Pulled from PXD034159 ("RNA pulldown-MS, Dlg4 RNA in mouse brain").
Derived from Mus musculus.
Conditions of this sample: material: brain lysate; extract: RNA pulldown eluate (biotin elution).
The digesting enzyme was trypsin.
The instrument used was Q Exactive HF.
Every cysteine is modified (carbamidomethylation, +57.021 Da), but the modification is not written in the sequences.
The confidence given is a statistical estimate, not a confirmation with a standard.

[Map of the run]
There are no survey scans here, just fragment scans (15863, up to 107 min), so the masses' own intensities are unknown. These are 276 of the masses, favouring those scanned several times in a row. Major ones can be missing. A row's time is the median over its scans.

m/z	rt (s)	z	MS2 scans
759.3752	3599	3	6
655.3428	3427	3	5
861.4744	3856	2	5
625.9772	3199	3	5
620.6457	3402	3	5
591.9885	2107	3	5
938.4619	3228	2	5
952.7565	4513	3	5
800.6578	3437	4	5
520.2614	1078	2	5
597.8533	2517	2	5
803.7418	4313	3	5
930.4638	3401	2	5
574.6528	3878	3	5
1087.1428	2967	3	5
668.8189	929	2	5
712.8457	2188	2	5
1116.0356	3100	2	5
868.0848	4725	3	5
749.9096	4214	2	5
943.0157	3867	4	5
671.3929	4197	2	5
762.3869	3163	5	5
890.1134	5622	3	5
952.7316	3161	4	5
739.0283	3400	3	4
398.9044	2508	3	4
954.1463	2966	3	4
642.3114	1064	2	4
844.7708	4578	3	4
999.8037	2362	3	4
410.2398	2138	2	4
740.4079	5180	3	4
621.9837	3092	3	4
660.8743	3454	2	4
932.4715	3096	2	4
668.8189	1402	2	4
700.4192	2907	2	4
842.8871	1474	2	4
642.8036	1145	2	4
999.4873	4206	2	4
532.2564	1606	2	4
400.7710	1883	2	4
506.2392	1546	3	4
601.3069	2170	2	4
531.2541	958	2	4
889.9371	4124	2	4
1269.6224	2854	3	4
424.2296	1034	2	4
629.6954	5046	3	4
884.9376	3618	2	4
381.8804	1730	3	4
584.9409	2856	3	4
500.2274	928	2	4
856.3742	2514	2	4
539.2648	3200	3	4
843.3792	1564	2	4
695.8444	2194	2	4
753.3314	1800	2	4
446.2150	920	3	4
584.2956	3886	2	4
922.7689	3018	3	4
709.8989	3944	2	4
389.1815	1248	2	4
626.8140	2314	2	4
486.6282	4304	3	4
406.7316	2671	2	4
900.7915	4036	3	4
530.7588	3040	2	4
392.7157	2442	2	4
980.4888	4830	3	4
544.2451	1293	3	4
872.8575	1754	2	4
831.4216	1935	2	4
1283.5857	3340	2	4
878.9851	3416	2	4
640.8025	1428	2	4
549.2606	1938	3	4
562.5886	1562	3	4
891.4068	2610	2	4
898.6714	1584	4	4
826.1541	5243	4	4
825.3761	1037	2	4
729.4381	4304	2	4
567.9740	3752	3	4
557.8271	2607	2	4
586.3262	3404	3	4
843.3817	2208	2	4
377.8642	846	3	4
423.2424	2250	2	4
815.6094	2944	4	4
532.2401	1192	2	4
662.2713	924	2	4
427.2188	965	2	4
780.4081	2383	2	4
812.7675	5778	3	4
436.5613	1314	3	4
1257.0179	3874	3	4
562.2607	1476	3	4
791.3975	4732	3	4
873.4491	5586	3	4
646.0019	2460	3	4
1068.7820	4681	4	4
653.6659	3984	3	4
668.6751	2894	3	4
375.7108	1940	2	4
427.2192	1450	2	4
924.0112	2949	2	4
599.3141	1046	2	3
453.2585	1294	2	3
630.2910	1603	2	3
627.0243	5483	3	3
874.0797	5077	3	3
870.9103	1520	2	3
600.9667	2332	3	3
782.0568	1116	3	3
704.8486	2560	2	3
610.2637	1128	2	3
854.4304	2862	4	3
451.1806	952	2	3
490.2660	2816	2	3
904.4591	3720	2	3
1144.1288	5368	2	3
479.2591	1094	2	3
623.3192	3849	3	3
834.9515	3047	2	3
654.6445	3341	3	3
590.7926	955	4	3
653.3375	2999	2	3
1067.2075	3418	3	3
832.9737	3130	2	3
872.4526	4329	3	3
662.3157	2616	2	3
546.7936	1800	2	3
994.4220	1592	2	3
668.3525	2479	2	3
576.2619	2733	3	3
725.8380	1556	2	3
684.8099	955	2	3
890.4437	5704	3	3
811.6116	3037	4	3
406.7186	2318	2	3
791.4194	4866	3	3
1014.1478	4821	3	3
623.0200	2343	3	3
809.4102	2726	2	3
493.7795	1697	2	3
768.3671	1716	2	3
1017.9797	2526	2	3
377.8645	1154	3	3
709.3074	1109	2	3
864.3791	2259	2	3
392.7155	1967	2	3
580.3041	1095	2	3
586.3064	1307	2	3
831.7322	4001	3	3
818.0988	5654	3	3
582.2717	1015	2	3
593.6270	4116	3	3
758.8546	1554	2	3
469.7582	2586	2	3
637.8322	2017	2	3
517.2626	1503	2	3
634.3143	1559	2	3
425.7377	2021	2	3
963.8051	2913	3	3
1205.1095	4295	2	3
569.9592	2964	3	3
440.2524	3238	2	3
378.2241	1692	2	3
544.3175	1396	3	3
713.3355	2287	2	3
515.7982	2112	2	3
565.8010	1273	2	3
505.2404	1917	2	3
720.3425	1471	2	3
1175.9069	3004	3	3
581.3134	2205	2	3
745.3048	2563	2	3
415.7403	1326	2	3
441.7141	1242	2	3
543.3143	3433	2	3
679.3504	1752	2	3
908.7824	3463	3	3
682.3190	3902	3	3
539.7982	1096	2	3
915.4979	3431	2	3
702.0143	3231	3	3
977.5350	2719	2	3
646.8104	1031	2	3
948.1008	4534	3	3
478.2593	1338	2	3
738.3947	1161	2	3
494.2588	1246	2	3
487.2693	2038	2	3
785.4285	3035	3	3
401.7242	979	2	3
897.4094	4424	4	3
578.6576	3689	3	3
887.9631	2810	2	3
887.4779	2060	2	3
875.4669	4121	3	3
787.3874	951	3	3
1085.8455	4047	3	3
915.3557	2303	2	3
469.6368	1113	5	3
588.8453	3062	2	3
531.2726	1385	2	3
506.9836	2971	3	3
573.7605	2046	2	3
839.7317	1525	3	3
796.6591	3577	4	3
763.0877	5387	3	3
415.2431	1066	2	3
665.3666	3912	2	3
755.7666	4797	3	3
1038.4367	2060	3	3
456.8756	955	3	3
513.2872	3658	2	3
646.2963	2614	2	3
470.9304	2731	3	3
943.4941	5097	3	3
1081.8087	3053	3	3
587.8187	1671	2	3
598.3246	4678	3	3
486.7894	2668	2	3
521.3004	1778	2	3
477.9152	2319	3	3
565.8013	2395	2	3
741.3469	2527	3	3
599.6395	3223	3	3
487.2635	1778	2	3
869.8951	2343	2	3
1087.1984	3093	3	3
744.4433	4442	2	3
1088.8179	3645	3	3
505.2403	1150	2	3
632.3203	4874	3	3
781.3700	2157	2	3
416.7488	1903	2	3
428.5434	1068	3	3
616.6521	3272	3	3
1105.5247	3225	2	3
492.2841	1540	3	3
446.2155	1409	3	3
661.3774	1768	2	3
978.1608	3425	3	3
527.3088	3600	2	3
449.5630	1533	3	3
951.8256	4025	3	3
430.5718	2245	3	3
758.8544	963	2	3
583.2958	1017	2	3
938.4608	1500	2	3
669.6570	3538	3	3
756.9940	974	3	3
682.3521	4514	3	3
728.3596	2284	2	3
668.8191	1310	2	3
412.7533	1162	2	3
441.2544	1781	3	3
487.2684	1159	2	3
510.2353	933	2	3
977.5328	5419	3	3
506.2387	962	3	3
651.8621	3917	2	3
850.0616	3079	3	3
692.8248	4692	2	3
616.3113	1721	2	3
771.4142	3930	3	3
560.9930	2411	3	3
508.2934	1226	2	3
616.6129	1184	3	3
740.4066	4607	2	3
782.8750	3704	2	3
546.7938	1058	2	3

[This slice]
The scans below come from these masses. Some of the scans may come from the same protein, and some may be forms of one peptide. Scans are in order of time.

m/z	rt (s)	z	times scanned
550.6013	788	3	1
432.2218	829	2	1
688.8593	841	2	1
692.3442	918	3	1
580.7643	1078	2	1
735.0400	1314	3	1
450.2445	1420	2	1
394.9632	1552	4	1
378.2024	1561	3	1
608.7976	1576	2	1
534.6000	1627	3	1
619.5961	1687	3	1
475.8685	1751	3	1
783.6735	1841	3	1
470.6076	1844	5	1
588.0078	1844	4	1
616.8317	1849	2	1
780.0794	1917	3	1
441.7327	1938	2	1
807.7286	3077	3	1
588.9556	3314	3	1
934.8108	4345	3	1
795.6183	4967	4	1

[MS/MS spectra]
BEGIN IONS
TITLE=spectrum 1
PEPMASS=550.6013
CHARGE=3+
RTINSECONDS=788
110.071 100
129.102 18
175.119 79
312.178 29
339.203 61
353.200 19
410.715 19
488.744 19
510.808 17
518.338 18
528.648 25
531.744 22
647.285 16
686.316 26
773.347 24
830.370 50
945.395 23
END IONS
Peaks accounted for: 175.119 is y1; 312.178 is y2; 686.316 is y6; 773.347 is y7; 830.370 is y8; 945.395 is y9; 353.200 is b5^2; 410.715 is b6^2; 110.071 is immonium H
What it could be:
1) KRPWHDGSGTSEHR, 0.90

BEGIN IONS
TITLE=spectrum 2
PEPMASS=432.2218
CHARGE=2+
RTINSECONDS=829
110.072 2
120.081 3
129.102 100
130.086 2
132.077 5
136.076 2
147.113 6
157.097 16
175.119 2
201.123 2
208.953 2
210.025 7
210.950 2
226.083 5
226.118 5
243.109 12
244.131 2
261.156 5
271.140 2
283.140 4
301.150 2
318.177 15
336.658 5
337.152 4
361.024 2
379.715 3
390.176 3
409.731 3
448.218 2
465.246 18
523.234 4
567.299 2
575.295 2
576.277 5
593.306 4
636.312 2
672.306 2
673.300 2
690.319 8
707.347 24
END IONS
Peaks accounted for: 147.113 is y1; 261.156 is y2; 318.177 is y3; 465.246 is y4; 593.306 is y5; 707.347 is y6; 157.097 is b2; 271.140 is b3; 130.086 is y1-NH3; 244.131 is y2-NH3; 301.150 is y3-NH3; 448.218 is y4-NH3; 576.277 is y5-NH3; 690.319 is y6-NH3; 129.102 is a2; 243.109 is int(NQ); 390.176 is int(NQF); 120.081 is immonium F
What it could be:
1) GVNQFGNK, 0.99

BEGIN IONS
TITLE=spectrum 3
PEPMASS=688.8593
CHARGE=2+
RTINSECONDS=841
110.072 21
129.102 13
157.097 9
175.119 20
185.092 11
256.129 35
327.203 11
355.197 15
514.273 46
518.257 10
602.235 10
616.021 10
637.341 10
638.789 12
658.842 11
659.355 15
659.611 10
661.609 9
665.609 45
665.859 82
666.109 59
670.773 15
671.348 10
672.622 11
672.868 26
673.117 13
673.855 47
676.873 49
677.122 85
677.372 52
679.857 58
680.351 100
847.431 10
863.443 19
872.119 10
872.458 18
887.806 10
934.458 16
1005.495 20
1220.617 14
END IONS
Peaks accounted for: 175.119 is y1; 514.273 is y6; 185.092 is b2; 256.129 is b3; 355.197 is b4; 863.443 is b9; 847.431 is y9-NH3; 934.458 is y10-NH3; 1005.495 is y11-NH3; 157.097 is a2; 327.203 is a4; 679.857 is precursor-H2O^2; 680.351 is precursor-NH3^2; 110.072 is immonium H
What it could be:
1) SPAVASGHRPGAGGR, 0.90

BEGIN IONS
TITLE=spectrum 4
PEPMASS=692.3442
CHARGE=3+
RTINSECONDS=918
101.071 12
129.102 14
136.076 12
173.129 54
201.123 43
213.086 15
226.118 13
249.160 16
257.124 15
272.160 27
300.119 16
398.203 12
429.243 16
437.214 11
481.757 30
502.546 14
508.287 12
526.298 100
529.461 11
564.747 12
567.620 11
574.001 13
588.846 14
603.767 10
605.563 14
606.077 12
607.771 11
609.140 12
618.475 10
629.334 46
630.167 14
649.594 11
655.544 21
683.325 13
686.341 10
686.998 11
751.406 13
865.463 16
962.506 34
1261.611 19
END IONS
Peaks accounted for: 429.243 is y4; 526.298 is y5; 751.406 is y7; 865.463 is y9; 962.506 is y10; 481.757 is y10^2; 1261.611 is y13; 201.123 is b2; 272.160 is b3; 686.341 is b8; 129.102 is y1-H2O; 173.129 is a2; 213.086 is int(PD); 226.118 is int(QP); 257.124 is int(QQ); 300.119 is int(PDS); 437.214 is int(PGGPQ); 101.071 is immonium Q
What it could be:
1) SLAASGAQQPDSPGGPQPPGQK, 0.90

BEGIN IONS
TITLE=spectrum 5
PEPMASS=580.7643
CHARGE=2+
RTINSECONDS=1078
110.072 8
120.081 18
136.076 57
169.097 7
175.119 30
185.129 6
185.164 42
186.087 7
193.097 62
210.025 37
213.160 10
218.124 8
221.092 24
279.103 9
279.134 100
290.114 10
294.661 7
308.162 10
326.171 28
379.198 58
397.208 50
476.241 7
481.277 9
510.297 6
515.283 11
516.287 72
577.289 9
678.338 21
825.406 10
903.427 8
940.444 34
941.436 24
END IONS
Peaks accounted for: none made
What it could be: none found

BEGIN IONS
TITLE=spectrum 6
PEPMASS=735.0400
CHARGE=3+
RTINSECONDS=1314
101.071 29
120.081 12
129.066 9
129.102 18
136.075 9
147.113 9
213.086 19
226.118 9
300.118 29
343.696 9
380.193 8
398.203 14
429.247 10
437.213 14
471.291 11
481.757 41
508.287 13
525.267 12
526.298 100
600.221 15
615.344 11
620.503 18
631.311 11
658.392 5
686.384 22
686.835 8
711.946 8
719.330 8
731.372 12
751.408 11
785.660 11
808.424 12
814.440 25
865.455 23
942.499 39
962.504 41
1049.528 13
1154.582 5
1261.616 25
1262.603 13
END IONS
Relative to scan 4, this peptide measures about 128.09 Da heavier. The peaks in common include that scan's y4, y5, y7, y9, y10, y10^2 and y13. Moved by the same mass: scan 4's b8 to 814.440 (b9 here).
Peaks accounted for: 147.113 is y1; 429.247 is y4; 526.298 is y5; 751.408 is y7; 808.424 is y8; 865.455 is y9; 962.504 is y10; 481.757 is y10^2; 1049.528 is y11; 525.267 is y11^2; 1261.616 is y13; 631.311 is y13^2; 471.291 is b5; 615.344 is b7; 686.384 is b8; 343.696 is b8^2; 814.440 is b9; 942.499 is b10; 1154.582 is b12; 129.102 is y1-H2O; 129.066 is int(GA); 213.086 is int(PD); 226.118 is int(QP); 300.118 is int(PDS); 380.193 is int(GPQP); 437.213 is int(PGGPQ); 101.071 is immonium Q
What it could be:
1) KSLAASGAQQPDSPGGPQPPGQK, 0.99

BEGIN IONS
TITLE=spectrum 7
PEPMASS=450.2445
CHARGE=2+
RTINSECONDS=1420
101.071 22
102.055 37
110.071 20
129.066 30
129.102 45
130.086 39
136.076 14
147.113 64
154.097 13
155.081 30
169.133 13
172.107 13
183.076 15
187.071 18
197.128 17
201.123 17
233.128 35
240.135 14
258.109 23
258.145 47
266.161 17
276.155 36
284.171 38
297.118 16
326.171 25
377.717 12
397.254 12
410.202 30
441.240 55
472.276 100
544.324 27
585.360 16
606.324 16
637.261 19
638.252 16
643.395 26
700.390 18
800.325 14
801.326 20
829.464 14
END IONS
Peaks accounted for: 147.113 is y1; 276.155 is y2; 472.276 is y4; 585.360 is y5; 700.390 is y6; 129.102 is y1-H2O; 130.086 is y1-NH3; 258.145 is y2-H2O; 183.076 is b2-NH3; 297.118 is b3-H2O; 410.202 is b4-H2O; 606.324 is b6-H2O; 101.071 is a1; 172.107 is a2; 441.240 is precursor-H2O^2; 169.133 is int(PV-CO); 187.071 is int(AD); 197.128 is int(PV); 326.171 is int(DLP); 102.055 is immonium E
What it could be:
1) QADLPVEK, 0.99

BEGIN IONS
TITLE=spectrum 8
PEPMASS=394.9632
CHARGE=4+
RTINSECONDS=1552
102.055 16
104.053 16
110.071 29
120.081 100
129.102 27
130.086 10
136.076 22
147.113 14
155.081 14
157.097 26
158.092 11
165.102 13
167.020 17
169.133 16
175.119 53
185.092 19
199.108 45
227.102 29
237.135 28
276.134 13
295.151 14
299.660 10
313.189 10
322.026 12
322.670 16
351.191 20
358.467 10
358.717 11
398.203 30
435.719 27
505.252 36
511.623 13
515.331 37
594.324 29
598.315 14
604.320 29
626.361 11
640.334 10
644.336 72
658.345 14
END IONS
Peaks accounted for: 175.119 is y1; 644.336 is y5; 322.670 is y5^2; 435.719 is y7^2; 398.203 is b4; 594.324 is b6; 158.092 is y1-NH3; 227.102 is b2-NH3; 313.189 is a3; 102.055 is immonium E
What it could be:
1) KDPGPVIPEPEKDR, 0.90

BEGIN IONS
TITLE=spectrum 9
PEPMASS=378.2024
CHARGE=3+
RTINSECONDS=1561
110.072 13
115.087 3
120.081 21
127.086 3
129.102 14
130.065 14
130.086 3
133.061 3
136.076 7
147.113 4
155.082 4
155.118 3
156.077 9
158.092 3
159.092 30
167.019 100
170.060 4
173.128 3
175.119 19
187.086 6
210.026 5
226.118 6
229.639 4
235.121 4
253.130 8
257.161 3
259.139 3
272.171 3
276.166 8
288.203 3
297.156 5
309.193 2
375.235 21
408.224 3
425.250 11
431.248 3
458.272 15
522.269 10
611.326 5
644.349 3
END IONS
Peaks accounted for: 175.119 is y1; 276.166 is y2; 375.235 is y3; 522.269 is y4; 257.161 is b3; 425.250 is b5; 611.326 is b6; 158.092 is y1-NH3; 259.139 is y2-NH3; 458.272 is y4-CH4SO; 644.349 is y5-CH4SO; 120.081 is b3-H2O^2; 408.224 is b5-NH3; 226.118 is int(AGP); 297.156 is int(AGPA); 159.092 is immonium W
What it could be:
1) KAGPAWM[Oxidation]VTR, 0.99

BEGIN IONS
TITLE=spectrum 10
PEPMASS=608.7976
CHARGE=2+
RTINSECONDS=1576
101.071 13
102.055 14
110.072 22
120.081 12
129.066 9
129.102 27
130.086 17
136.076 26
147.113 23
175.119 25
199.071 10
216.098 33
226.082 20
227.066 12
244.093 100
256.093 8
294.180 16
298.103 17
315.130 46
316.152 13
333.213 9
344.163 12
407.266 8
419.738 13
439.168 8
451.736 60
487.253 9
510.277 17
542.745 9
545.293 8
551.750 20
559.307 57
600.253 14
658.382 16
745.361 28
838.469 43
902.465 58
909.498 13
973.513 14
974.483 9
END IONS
Peaks accounted for: 147.113 is y1; 333.213 is y3; 559.307 is y5; 658.382 is y6; 902.465 is y8; 451.736 is y8^2; 487.253 is y9^2; 244.093 is b2; 315.130 is b3; 129.102 is y1-H2O; 130.086 is y1-NH3; 838.469 is y8-CH4SO; 419.738 is y8-CH4SO^2; 909.498 is y9-CH4SO; 226.082 is b2-H2O; 227.066 is b2-NH3; 298.103 is b3-NH3; 216.098 is a2; 316.152 is int(ESV); 344.163 is int(PM[Oxidation]V); 102.055 is immonium E
What it could be:
1) NEAPM[Oxidation]VPESVK, 0.99

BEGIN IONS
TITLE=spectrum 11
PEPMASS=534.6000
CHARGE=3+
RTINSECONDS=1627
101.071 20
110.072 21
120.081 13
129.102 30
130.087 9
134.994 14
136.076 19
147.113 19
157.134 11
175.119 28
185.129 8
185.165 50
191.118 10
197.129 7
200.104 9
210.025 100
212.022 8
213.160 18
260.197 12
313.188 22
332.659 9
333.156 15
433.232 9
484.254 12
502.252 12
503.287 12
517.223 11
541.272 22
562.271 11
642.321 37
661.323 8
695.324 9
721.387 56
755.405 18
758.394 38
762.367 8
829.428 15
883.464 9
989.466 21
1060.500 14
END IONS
Peaks accounted for: 175.119 is y1; 562.271 is y4; 758.394 is y6; 829.428 is y7; 989.466 is y8; 1060.500 is y9; 695.324 is y14^2; 213.160 is b2; 185.165 is a2; 110.072 is immonium H; 136.076 is immonium Y
What it could be:
1) VLGGGSAACAPVSHYR, 0.90
Probably co-isolated: IAQITGPPDR [z=2] - 185.129 is b2; 313.188 is b3; 484.254 is y4; 541.272 is y5; 642.321 is y6; 755.405 is y7; 883.464 is y8

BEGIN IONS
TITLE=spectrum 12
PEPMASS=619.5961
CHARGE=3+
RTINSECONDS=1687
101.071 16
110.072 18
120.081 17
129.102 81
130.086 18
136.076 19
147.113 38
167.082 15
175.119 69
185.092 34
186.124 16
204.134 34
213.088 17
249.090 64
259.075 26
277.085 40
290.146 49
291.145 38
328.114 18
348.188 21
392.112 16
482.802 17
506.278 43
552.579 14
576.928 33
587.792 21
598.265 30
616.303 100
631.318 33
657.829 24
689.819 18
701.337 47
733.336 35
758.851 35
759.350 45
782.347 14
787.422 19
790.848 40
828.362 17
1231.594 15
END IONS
Peaks accounted for: 147.113 is y1; 204.134 is y2; 348.188 is y4; 631.318 is y6; 787.422 is y7; 587.792 is y11^2; 1231.594 is y12; 616.303 is y12^2; 689.819 is y13^2; 733.336 is y14^2; 790.848 is y15^2; 277.085 is b2; 392.112 is b3; 129.102 is y1-H2O; 130.086 is y1-NH3; 186.124 is y2-H2O; 701.337 is y14-CH4SO^2; 758.851 is y15-CH4SO^2; 213.088 is b2-CH4SO; 259.075 is b2-H2O; 328.114 is b3-CH4SO; 249.090 is a2; 598.265 is precursor-CH4SO^3; 759.350 is y15-CH4SO^2 13C
What it could be:
1) M[Oxidation]EDSM[Oxidation]GGCGIRPWGSGK, 0.99

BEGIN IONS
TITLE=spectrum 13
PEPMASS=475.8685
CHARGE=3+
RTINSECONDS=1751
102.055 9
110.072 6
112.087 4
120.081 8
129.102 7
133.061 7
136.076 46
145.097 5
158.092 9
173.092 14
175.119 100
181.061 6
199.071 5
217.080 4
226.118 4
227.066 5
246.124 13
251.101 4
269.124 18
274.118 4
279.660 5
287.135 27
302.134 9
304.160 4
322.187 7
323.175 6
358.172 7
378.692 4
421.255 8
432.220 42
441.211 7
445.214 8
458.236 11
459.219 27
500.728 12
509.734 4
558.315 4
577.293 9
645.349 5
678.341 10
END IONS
Peaks accounted for: 175.119 is y1; 322.187 is y2; 421.255 is y3; 558.315 is y4; 279.660 is y4^2; 645.349 is y5; 323.175 is y5^2; 445.214 is y7^2; 509.734 is y8^2; 158.092 is y1-NH3; 378.692 is y6-H2O^2; 500.728 is y8-H2O^2; 227.066 is b2-H2O; 102.055 is a1; 217.080 is a2; 110.072 is immonium H; 112.087 is immonium R-NH3; 120.081 is immonium F; 136.076 is immonium Y
What it could be:
1) EDYEDESHVFR, 0.99

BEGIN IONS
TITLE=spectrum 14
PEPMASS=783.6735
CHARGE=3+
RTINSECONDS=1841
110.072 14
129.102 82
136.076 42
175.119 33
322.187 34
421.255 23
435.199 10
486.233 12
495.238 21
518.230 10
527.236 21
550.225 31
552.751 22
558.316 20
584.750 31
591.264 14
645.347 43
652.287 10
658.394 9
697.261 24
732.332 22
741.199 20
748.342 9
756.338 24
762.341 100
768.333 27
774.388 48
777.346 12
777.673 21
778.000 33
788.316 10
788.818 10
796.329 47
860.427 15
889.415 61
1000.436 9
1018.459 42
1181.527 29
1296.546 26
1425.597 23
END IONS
Compared with scan 13, the neutral mass is about 923.41 Da heavier. Recurring here: scan 13's y1, y2, y3, y4 and y5.
Peaks accounted for: 175.119 is y1; 322.187 is y2; 421.255 is y3; 558.316 is y4; 645.347 is y5; 774.388 is y6; 889.415 is y7; 1018.459 is y8; 1181.527 is y9; 591.264 is y9^2; 1296.546 is y10; 1425.597 is y11; 777.346 is y12^2; 435.199 is b3; 550.225 is b4; 697.261 is b5; 796.329 is b6; 527.236 is b8^2; 584.750 is b9^2; 788.316 is b12^2; 732.332 is b6-CH4SO; 860.427 is b7-CH4SO; 518.230 is b8-H2O^2; 768.333 is a6; 762.341 is precursor-CH4SO^3; 777.673 is precursor-H2O^3; 778.000 is precursor-NH3^3; 110.072 is immonium H; 136.076 is immonium Y; 788.818 is b12^2 13C
What it could be:
1) YRDDM[Oxidation]VKEDYEDESHVFR, 0.99

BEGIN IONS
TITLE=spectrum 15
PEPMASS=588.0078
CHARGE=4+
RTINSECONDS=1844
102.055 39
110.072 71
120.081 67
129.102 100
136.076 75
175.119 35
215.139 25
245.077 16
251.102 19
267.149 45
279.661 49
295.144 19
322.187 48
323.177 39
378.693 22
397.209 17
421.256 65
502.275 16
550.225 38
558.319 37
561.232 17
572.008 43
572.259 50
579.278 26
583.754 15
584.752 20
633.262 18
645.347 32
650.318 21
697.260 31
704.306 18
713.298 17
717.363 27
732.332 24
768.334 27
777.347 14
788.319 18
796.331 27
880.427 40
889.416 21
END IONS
Same neutral mass as scan 14, in a different charge state and at about the same time. The peaks in common include scan 14's b12^2, y1, y2, y3, y4, y5, y7 and y12^2.
Peaks accounted for: 175.119 is y1; 322.187 is y2; 421.256 is y3; 558.319 is y4; 279.661 is y4^2; 645.347 is y5; 323.177 is y5^2; 889.416 is y7; 713.298 is y11^2; 777.347 is y12^2; 550.225 is b4; 697.260 is b5; 796.331 is b6; 584.752 is b9^2; 788.319 is b12^2; 378.693 is y6-H2O^2; 633.262 is b5-CH4SO; 732.332 is b6-CH4SO; 768.334 is a6; 572.008 is precursor-CH4SO^4; 583.754 is precursor-NH3^4; 245.077 is int(ED); 102.055 is immonium E; 110.072 is immonium H; 120.081 is immonium F; 136.076 is immonium Y; 572.259 is precursor-CH4SO^4 13C
What it could be:
1) YRDDM[Oxidation]VKEDYEDESHVFR, 0.99

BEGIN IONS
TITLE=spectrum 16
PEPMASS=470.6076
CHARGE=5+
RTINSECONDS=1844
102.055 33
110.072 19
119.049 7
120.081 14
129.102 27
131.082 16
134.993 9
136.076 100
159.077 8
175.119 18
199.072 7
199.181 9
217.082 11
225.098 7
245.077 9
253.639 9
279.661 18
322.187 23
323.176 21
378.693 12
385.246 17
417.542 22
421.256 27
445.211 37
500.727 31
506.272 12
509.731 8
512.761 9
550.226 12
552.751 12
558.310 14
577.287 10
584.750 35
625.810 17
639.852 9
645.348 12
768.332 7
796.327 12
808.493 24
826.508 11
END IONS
The same neutral mass as scan 15, in a different charge state and at about the same time. The peaks in common include that scan's b9^2, y1, y2, y3, y4, y4^2, y5 and y5^2.
Peaks accounted for: 175.119 is y1; 322.187 is y2; 421.256 is y3; 558.310 is y4; 279.661 is y4^2; 645.348 is y5; 323.176 is y5^2; 445.211 is y7^2; 509.731 is y8^2; 550.226 is b4; 796.327 is b6; 584.750 is b9^2; 378.693 is y6-H2O^2; 500.727 is y8-H2O^2; 768.332 is a6; 199.072 is int(ES-H2O); 217.082 is int(ES); 225.098 is int(SH); 245.077 is int(ED); 102.055 is immonium E; 110.072 is immonium H; 120.081 is immonium F; 136.076 is immonium Y
What it could be:
1) YRDDM[Oxidation]VKEDYEDESHVFR, 0.99

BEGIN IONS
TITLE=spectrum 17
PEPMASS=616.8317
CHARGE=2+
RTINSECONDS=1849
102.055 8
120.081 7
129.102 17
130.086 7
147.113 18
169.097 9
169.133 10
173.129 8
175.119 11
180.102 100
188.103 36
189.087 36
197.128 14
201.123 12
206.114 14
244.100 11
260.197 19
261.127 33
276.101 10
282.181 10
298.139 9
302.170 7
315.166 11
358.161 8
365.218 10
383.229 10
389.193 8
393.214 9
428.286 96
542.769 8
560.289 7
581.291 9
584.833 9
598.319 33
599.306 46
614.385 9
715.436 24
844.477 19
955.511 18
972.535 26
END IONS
Peaks accounted for: 147.113 is y1; 260.197 is y2; 428.286 is y4; 614.385 is y6; 715.436 is y7; 844.477 is y8; 972.535 is y9; 560.289 is y10^2; 261.127 is b2; 129.102 is y1-H2O; 130.086 is y1-NH3; 955.511 is y9-NH3; 197.128 is b2-CH4SO; 584.833 is precursor-CH4SO^2; 282.181 is int(PAL); 102.055 is immonium E
What it could be:
1) IM[Oxidation]QETSVPALK, 0.99

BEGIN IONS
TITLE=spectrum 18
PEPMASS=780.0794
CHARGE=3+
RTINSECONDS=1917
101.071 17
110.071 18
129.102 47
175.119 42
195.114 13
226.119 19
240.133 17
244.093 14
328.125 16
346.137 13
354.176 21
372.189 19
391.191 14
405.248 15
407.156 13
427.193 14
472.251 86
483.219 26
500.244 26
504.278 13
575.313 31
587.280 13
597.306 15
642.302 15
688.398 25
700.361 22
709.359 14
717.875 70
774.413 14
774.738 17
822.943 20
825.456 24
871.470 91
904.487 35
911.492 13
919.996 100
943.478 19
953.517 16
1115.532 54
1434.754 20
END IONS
Peaks accounted for: 175.119 is y1; 391.191 is y3; 504.278 is y4; 575.313 is y5; 688.398 is y6; 825.456 is y7; 953.517 is y8; 1434.754 is y12; 717.875 is y12^2; 774.413 is y13^2; 822.943 is y14^2; 871.470 is y15^2; 919.996 is y16^2; 372.189 is b3; 500.244 is b4; 904.487 is b8; 709.359 is y12-NH3^2; 240.133 is b2-NH3; 354.176 is b3-H2O; 483.219 is b4-NH3; 472.251 is a4; 195.114 is int(PP); 226.119 is int(QP); 244.093 is int(QD); 405.248 is int(PPPL); 101.071 is immonium Q; 110.071 is immonium H
What it could be:
1) KQDQPPPLPQQQQHLALSER, 0.99

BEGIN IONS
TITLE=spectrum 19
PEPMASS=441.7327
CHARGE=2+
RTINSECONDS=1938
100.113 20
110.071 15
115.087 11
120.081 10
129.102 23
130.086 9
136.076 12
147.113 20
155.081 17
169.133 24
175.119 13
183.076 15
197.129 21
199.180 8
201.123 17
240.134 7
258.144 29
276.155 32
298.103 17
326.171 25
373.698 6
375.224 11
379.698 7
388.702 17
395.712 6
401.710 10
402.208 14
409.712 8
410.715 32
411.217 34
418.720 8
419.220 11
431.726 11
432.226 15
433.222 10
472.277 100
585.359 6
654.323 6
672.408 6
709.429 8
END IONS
Relative to scan 7, this peptide measures about 17.02 Da lighter. Recurring here: that scan's y1, y2, y4 and y5.
Peaks accounted for: 147.113 is y1; 276.155 is y2; 375.224 is y3; 472.277 is y4; 585.359 is y5; 183.076 is b2; 298.103 is b3; 129.102 is y1-H2O; 130.086 is y1-NH3; 258.144 is y2-H2O; 155.081 is a2; 433.222 is precursor-NH3^2; 326.171 is int(DLP)
What it could be:
1) [Gln->pyro-Glu]-QADLPVEK, 0.99

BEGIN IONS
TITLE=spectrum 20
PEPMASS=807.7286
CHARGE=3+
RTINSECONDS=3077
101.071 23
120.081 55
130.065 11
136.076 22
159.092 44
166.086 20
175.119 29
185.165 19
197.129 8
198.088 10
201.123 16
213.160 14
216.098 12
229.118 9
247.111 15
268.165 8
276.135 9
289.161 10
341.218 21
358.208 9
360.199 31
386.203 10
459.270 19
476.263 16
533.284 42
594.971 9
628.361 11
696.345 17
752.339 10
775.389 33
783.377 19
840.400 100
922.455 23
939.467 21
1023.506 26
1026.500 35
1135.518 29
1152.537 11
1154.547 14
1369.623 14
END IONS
Peaks accounted for: 175.119 is y1; 289.161 is y2; 360.199 is y3; 459.270 is y4; 775.389 is y7; 922.455 is y8; 1023.506 is y9; 1152.537 is y10; 386.203 is b5; 1135.518 is y10-NH3; 101.071 is a2; 358.208 is a5; 197.129 is int(PV); 268.165 is int(PVA); 120.081 is immonium F
What it could be:
1) GALGSPVAAAGAAM[Oxidation]QETFGCVVANR, 0.90

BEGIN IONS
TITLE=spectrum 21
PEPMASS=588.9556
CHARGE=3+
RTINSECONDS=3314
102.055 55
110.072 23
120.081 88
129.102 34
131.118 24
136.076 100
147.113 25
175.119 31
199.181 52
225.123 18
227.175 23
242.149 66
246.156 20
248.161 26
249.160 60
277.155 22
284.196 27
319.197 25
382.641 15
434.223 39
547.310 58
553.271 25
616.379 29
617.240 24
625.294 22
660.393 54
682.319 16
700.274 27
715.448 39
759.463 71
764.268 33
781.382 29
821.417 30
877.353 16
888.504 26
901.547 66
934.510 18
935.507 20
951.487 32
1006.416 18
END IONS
Peaks accounted for: 147.113 is y1; 248.161 is y2; 319.197 is y3; 434.223 is y4; 547.310 is y5; 660.393 is y6; 759.463 is y7; 888.504 is y8; 617.240 is b5; 764.268 is b6; 382.641 is b6^2; 877.353 is b7; 1006.416 is b8; 129.102 is y1-H2O; 700.274 is b6-CH4SO; 102.055 is immonium E
What it could be:
1) DKEEDM[Oxidation]LEVLLDATK, 0.99
Probably co-isolated: LLGLGVTDFSR [z=2] - 175.119 is y1; 227.175 is b2; 284.196 is b3; 625.294 is y5; 781.382 is y7; 951.487 is y9

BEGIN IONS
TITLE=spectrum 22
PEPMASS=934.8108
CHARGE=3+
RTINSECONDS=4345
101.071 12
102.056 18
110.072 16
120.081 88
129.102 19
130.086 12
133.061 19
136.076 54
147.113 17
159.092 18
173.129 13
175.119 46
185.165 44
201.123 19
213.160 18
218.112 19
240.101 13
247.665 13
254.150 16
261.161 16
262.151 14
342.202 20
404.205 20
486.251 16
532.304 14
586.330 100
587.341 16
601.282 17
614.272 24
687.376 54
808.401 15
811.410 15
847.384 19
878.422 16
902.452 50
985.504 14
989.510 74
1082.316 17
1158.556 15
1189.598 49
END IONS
Peaks accounted for: 175.119 is y1; 586.330 is y5; 687.376 is y6; 902.452 is y8; 989.510 is y9; 1189.598 is y11; 201.123 is b2; 486.251 is b5; 601.282 is b6; 811.410 is b8; 254.150 is b3-H2O; 173.129 is a2; 342.202 is int(DLL); 101.071 is immonium Q
What it could be:
1) LSADVDPLSVQM[Oxidation]DLLSLSSQTPSLNR, 0.90

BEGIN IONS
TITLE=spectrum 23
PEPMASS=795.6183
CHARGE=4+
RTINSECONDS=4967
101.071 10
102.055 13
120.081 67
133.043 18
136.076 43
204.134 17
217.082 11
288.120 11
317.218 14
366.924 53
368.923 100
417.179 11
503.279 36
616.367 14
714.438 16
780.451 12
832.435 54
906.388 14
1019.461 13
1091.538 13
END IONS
Peaks accounted for: 204.134 is y2; 317.218 is y3; 503.279 is y5; 616.367 is y6; 832.435 is y8; 1091.538 is y10; 217.082 is b2; 906.388 is b8; 1019.461 is b9; 288.120 is int(SEA); 101.071 is immonium Q; 102.055 is immonium E; 120.081 is immonium F; 133.043 is immonium C(cam); 136.076 is immonium Y
What it could be:
1) SEEM[Oxidation]TLAQLFLQSEAAYCCVSELGELGK, 0.90

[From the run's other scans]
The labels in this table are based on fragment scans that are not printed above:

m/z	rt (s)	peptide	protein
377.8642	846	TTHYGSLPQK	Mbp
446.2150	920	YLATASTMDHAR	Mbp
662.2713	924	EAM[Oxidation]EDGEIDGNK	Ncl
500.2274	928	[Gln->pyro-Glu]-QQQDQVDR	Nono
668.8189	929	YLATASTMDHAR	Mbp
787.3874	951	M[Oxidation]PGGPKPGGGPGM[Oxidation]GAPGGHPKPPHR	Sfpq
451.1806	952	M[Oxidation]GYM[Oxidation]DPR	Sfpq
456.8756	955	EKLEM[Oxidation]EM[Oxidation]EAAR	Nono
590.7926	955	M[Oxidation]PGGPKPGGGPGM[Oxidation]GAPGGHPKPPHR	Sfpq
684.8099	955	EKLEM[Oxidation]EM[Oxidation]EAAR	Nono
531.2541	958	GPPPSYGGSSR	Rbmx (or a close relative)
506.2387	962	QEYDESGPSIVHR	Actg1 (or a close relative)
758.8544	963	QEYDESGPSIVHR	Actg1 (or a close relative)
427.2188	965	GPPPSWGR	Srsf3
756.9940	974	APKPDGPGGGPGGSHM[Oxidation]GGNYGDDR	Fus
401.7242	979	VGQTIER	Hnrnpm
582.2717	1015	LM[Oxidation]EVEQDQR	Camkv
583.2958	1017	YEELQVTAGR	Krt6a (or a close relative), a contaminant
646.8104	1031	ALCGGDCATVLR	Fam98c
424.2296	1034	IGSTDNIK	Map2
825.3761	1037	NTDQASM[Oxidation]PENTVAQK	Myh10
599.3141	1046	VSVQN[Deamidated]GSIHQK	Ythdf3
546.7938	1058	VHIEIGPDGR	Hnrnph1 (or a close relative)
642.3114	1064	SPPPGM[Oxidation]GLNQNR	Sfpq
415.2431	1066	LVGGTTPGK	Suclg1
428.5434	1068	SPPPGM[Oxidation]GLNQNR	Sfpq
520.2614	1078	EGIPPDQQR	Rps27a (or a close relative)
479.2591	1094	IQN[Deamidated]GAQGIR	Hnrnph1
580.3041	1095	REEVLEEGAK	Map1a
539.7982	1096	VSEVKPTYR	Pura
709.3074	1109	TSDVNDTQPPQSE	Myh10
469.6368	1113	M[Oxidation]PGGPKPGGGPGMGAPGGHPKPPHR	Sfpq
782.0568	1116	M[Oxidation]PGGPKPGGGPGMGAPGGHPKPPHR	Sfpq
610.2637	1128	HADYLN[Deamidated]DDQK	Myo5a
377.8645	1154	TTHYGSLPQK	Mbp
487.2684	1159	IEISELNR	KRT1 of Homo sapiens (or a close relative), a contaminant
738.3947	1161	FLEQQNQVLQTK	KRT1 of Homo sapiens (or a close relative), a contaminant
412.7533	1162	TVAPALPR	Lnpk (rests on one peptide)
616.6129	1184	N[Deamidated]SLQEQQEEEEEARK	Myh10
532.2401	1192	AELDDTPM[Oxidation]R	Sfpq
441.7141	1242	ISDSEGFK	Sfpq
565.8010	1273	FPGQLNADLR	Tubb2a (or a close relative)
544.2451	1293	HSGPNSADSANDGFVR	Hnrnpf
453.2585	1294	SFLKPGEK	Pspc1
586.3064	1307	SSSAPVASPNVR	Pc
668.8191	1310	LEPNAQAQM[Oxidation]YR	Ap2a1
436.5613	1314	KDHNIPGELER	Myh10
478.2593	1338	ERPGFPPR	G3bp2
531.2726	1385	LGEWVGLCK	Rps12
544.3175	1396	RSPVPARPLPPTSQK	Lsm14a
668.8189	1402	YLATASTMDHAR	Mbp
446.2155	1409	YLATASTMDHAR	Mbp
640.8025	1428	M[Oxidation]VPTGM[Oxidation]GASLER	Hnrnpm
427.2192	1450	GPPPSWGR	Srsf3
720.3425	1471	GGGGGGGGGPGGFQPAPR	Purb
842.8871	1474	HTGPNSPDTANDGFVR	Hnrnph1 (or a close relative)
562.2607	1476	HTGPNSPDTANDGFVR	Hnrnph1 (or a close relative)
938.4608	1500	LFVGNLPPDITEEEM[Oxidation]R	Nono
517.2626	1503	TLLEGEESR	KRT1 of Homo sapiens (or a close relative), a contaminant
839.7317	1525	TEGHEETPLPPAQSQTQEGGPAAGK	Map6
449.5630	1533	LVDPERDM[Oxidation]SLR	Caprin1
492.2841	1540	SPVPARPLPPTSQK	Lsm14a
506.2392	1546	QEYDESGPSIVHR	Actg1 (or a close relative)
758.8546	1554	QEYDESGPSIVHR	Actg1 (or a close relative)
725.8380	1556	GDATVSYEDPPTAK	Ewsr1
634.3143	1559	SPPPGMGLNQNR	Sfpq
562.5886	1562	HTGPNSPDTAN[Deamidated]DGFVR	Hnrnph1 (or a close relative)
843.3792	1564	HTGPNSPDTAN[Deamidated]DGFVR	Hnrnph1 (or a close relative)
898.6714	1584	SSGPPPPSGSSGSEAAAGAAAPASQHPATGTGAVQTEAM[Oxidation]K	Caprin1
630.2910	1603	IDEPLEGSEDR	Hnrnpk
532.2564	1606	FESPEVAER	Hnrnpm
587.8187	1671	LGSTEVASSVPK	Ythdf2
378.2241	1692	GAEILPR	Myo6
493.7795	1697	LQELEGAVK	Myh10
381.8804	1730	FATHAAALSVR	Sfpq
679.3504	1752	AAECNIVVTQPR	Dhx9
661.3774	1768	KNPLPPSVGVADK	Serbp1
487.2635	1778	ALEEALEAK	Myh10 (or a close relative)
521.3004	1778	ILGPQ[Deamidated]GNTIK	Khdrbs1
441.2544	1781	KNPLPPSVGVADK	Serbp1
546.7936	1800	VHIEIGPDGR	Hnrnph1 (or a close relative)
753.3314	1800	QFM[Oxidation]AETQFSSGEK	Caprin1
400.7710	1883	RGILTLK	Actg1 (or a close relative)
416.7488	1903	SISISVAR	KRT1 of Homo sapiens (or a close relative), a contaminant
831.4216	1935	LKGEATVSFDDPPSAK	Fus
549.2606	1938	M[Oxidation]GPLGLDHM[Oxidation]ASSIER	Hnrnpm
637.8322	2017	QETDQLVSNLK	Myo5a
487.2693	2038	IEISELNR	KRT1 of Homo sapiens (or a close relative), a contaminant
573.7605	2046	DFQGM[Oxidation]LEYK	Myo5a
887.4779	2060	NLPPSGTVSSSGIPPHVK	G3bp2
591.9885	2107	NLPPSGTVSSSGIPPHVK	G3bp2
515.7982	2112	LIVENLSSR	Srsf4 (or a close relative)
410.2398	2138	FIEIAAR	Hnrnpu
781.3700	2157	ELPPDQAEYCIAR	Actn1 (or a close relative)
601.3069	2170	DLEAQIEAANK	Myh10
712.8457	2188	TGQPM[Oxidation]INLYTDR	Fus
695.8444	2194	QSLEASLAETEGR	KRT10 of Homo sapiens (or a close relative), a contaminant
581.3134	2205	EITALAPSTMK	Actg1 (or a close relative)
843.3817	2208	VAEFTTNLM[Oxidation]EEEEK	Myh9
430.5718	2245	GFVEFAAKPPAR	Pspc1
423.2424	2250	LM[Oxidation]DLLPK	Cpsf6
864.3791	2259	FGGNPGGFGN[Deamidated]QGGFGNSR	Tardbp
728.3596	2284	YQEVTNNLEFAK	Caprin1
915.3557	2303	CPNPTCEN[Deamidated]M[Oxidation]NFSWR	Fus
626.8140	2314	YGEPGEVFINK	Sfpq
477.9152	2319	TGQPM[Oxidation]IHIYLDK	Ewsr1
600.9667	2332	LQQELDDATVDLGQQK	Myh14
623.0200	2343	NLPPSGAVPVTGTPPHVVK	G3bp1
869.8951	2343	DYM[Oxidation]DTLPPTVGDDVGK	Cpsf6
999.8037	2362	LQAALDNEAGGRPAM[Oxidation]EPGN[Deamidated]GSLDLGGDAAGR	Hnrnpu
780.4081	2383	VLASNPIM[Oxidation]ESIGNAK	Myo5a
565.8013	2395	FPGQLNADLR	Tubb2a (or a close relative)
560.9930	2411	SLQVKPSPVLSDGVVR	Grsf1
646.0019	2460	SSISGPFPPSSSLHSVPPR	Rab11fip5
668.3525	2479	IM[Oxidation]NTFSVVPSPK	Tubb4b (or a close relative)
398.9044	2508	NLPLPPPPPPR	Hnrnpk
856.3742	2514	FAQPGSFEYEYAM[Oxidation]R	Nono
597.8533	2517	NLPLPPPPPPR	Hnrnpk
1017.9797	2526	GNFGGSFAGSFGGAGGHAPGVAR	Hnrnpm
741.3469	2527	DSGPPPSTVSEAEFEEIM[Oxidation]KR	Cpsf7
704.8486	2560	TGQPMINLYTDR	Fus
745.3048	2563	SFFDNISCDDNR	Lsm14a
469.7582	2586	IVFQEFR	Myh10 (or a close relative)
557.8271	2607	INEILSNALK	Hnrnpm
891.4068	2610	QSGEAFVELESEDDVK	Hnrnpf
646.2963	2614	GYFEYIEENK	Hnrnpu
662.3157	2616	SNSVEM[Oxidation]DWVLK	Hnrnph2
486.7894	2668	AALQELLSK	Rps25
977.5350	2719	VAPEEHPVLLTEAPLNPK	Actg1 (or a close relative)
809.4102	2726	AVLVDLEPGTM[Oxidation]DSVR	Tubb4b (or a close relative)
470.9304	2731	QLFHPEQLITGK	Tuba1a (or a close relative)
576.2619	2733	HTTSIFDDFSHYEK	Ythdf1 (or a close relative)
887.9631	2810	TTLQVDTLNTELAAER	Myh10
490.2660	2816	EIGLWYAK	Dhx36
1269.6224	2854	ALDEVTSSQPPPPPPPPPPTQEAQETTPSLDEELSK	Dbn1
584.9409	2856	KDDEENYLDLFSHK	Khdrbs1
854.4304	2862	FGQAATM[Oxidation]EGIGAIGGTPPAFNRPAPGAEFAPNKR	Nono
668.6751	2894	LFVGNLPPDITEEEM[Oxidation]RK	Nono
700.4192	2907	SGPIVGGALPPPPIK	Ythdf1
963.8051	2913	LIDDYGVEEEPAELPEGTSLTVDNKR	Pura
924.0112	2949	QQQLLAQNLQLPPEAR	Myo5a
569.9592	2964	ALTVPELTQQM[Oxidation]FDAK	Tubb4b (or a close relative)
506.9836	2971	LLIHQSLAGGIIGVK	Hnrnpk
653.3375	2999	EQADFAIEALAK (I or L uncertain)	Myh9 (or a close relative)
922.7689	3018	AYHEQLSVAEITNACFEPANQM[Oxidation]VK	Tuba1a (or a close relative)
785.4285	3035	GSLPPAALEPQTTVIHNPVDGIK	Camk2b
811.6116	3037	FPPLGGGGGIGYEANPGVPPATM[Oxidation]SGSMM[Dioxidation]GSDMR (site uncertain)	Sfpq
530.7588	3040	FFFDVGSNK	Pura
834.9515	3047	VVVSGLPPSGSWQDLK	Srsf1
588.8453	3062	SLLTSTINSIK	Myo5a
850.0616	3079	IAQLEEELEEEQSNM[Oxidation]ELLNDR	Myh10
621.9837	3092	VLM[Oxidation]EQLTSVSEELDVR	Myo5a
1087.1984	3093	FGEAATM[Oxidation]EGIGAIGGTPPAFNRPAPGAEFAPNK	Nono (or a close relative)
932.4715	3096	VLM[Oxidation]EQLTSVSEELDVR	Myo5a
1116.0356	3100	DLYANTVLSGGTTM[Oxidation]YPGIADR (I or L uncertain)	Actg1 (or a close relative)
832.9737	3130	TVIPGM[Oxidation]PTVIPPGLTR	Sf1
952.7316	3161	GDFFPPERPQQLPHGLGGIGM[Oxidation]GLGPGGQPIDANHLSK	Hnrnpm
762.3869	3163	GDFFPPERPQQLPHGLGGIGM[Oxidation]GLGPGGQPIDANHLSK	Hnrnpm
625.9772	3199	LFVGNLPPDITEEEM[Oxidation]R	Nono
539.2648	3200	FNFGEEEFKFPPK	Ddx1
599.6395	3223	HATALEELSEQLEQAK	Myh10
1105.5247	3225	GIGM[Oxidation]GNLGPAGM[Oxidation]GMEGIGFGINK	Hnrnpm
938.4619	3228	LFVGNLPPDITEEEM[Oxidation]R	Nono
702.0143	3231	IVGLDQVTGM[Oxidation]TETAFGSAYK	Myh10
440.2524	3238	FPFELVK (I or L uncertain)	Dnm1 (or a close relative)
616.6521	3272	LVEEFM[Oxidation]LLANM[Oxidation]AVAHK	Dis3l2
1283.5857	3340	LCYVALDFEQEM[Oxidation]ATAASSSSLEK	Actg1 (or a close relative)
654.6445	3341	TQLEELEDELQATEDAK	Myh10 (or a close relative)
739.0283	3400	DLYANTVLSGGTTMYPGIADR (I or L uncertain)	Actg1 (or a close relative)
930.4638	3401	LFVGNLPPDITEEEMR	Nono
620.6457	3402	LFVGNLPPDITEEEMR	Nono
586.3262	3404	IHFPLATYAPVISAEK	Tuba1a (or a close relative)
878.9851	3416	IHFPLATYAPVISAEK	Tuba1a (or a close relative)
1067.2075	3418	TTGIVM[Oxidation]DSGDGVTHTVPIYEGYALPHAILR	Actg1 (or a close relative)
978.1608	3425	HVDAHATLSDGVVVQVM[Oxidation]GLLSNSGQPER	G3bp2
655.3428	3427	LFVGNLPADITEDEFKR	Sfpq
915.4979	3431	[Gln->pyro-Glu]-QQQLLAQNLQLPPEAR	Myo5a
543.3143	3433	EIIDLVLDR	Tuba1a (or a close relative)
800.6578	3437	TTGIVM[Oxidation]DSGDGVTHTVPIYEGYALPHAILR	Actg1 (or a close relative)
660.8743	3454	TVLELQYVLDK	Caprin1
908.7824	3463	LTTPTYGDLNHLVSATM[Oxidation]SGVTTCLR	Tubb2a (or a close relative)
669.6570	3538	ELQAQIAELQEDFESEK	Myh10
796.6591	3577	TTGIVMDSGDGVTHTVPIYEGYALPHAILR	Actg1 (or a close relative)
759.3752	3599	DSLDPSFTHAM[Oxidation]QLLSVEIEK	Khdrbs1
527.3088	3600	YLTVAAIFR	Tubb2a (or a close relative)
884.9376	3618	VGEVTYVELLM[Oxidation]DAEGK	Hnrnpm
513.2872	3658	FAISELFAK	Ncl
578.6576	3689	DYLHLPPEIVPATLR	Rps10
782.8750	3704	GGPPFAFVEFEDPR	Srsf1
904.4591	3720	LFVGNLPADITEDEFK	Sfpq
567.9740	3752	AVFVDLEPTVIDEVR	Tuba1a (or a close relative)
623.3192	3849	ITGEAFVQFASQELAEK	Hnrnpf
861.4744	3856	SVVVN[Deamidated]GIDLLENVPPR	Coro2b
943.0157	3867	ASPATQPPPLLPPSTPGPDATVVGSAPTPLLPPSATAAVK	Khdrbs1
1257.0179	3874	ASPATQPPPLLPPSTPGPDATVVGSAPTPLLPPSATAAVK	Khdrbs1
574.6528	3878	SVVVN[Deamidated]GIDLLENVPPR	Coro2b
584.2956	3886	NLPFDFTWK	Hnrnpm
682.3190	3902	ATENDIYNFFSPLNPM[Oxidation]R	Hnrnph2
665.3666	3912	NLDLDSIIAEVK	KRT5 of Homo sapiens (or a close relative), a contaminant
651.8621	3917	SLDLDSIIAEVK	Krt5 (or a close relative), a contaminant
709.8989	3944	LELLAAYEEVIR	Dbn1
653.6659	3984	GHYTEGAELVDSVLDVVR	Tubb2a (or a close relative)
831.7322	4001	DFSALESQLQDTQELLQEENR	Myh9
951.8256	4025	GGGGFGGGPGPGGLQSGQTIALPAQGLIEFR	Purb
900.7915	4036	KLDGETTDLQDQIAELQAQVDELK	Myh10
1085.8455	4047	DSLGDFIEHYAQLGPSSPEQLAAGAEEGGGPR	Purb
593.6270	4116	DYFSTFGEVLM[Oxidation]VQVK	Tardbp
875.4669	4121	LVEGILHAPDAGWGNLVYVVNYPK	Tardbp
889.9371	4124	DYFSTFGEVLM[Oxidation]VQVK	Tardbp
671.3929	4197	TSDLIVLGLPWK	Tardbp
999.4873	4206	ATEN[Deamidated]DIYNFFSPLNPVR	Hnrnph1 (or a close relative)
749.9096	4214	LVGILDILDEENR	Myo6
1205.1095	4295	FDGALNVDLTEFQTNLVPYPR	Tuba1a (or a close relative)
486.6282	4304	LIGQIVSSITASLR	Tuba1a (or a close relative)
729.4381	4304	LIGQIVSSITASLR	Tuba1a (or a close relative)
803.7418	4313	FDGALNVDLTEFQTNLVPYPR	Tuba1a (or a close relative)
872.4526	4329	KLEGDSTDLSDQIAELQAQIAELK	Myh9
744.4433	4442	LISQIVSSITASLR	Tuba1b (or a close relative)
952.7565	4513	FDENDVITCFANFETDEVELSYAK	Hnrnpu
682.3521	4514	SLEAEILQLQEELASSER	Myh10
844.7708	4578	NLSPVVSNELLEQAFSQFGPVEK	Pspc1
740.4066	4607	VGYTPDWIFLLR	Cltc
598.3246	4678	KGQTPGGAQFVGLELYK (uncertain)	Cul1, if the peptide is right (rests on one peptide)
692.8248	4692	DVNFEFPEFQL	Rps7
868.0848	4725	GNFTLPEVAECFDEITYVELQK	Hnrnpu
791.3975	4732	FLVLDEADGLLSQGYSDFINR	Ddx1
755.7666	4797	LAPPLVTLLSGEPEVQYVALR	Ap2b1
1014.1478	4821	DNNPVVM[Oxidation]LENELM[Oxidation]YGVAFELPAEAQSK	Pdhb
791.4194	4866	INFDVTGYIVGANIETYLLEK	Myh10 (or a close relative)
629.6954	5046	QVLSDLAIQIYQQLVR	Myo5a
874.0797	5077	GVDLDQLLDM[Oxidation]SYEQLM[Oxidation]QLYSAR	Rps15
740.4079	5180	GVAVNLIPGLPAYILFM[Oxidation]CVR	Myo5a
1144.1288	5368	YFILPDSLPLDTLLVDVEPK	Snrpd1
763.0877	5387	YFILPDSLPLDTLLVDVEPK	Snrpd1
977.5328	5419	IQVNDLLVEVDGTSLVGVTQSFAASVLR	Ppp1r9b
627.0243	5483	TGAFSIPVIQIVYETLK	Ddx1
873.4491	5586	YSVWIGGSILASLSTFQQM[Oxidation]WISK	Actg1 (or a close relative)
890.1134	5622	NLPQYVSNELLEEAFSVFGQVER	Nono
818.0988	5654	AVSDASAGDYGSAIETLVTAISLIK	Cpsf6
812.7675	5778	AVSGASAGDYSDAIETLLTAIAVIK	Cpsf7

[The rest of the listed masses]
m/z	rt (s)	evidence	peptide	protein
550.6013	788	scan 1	KRPWHDGSGTSEHR	Wdr33
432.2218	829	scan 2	GVNQFGNK	Nudt21
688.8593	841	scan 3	SPAVASGHRPGAGGR	Habp4
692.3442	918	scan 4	SLAASGAQQPDSPGGPQPPGQK	Habp4
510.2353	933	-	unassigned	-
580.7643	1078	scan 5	unassigned	-
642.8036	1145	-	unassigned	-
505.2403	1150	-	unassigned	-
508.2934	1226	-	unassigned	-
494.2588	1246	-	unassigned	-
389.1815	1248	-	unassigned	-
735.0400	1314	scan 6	KSLAASGAQQPDSPGGPQPPGQK	Habp4
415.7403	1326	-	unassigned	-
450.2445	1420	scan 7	QADLPVEK	Habp4
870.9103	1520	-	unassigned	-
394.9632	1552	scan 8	KDPGPVIPEPEKDR	Map6
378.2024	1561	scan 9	KAGPAWM[Oxidation]VTR	Map6
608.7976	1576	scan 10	NEAPM[Oxidation]VPESVK	Map6
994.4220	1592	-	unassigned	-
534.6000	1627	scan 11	VLGGGSAACAPVSHYR	Phax
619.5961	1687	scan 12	M[Oxidation]EDSM[Oxidation]GGCGIRPWGSGK	Habp4
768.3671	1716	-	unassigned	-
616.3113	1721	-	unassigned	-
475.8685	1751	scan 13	EDYEDESHVFR	Habp4
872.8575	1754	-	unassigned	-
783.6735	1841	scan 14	YRDDM[Oxidation]VKEDYEDESHVFR	Habp4
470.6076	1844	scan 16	YRDDM[Oxidation]VKEDYEDESHVFR	Habp4
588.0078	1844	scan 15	YRDDM[Oxidation]VKEDYEDESHVFR	Habp4
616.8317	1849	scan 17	IM[Oxidation]QETSVPALK	Nufip2
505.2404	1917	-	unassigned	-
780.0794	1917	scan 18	KQDQPPPLPQQQQHLALSER	Prr3
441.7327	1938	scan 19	[Gln->pyro-Glu]-QADLPVEK	Habp4
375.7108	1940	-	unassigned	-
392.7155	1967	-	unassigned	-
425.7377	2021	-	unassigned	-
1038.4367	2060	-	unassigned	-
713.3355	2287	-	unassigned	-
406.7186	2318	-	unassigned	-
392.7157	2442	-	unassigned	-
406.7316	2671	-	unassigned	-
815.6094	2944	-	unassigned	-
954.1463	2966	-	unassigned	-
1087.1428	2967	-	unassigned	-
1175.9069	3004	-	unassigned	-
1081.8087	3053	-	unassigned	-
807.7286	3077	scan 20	GALGSPVAAAGAAM[Oxidation]QETFGCVVANR	Habp4
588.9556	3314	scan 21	DKEEDM[Oxidation]LEVLLDATK	Tnr
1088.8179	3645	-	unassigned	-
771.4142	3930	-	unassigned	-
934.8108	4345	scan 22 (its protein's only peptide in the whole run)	LSADVDPLSVQM[Oxidation]DLLSLSSQTPSLNR	Prickle2 (rests on one peptide)
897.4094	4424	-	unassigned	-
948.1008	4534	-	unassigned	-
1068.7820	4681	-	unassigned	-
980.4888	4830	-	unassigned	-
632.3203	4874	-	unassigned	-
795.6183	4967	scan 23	SEEM[Oxidation]TLAQLFLQSEAAYCCVSELGELGK	Atp6v0a1
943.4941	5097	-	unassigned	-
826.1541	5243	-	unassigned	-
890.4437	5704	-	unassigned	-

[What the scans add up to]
- Scans 3, 4, 6, 7, 12, 13, 14, 15, 16, 19 and 20: 8 peptides of Intracellular hyaluronan-binding protein 4 (Habp4, Q9JKS5). These scans cover residues 3-27, 74-88, 96-118, 158-165, 227-243 and 328-345 of its 411 residues.
- Scans 8, 9 and 10: 3 peptides of Microtubule-associated protein 6 (Map6, Q7TSJ2). These scans cover residues 238-247, 717-730 and 751-761 of its 906 residues.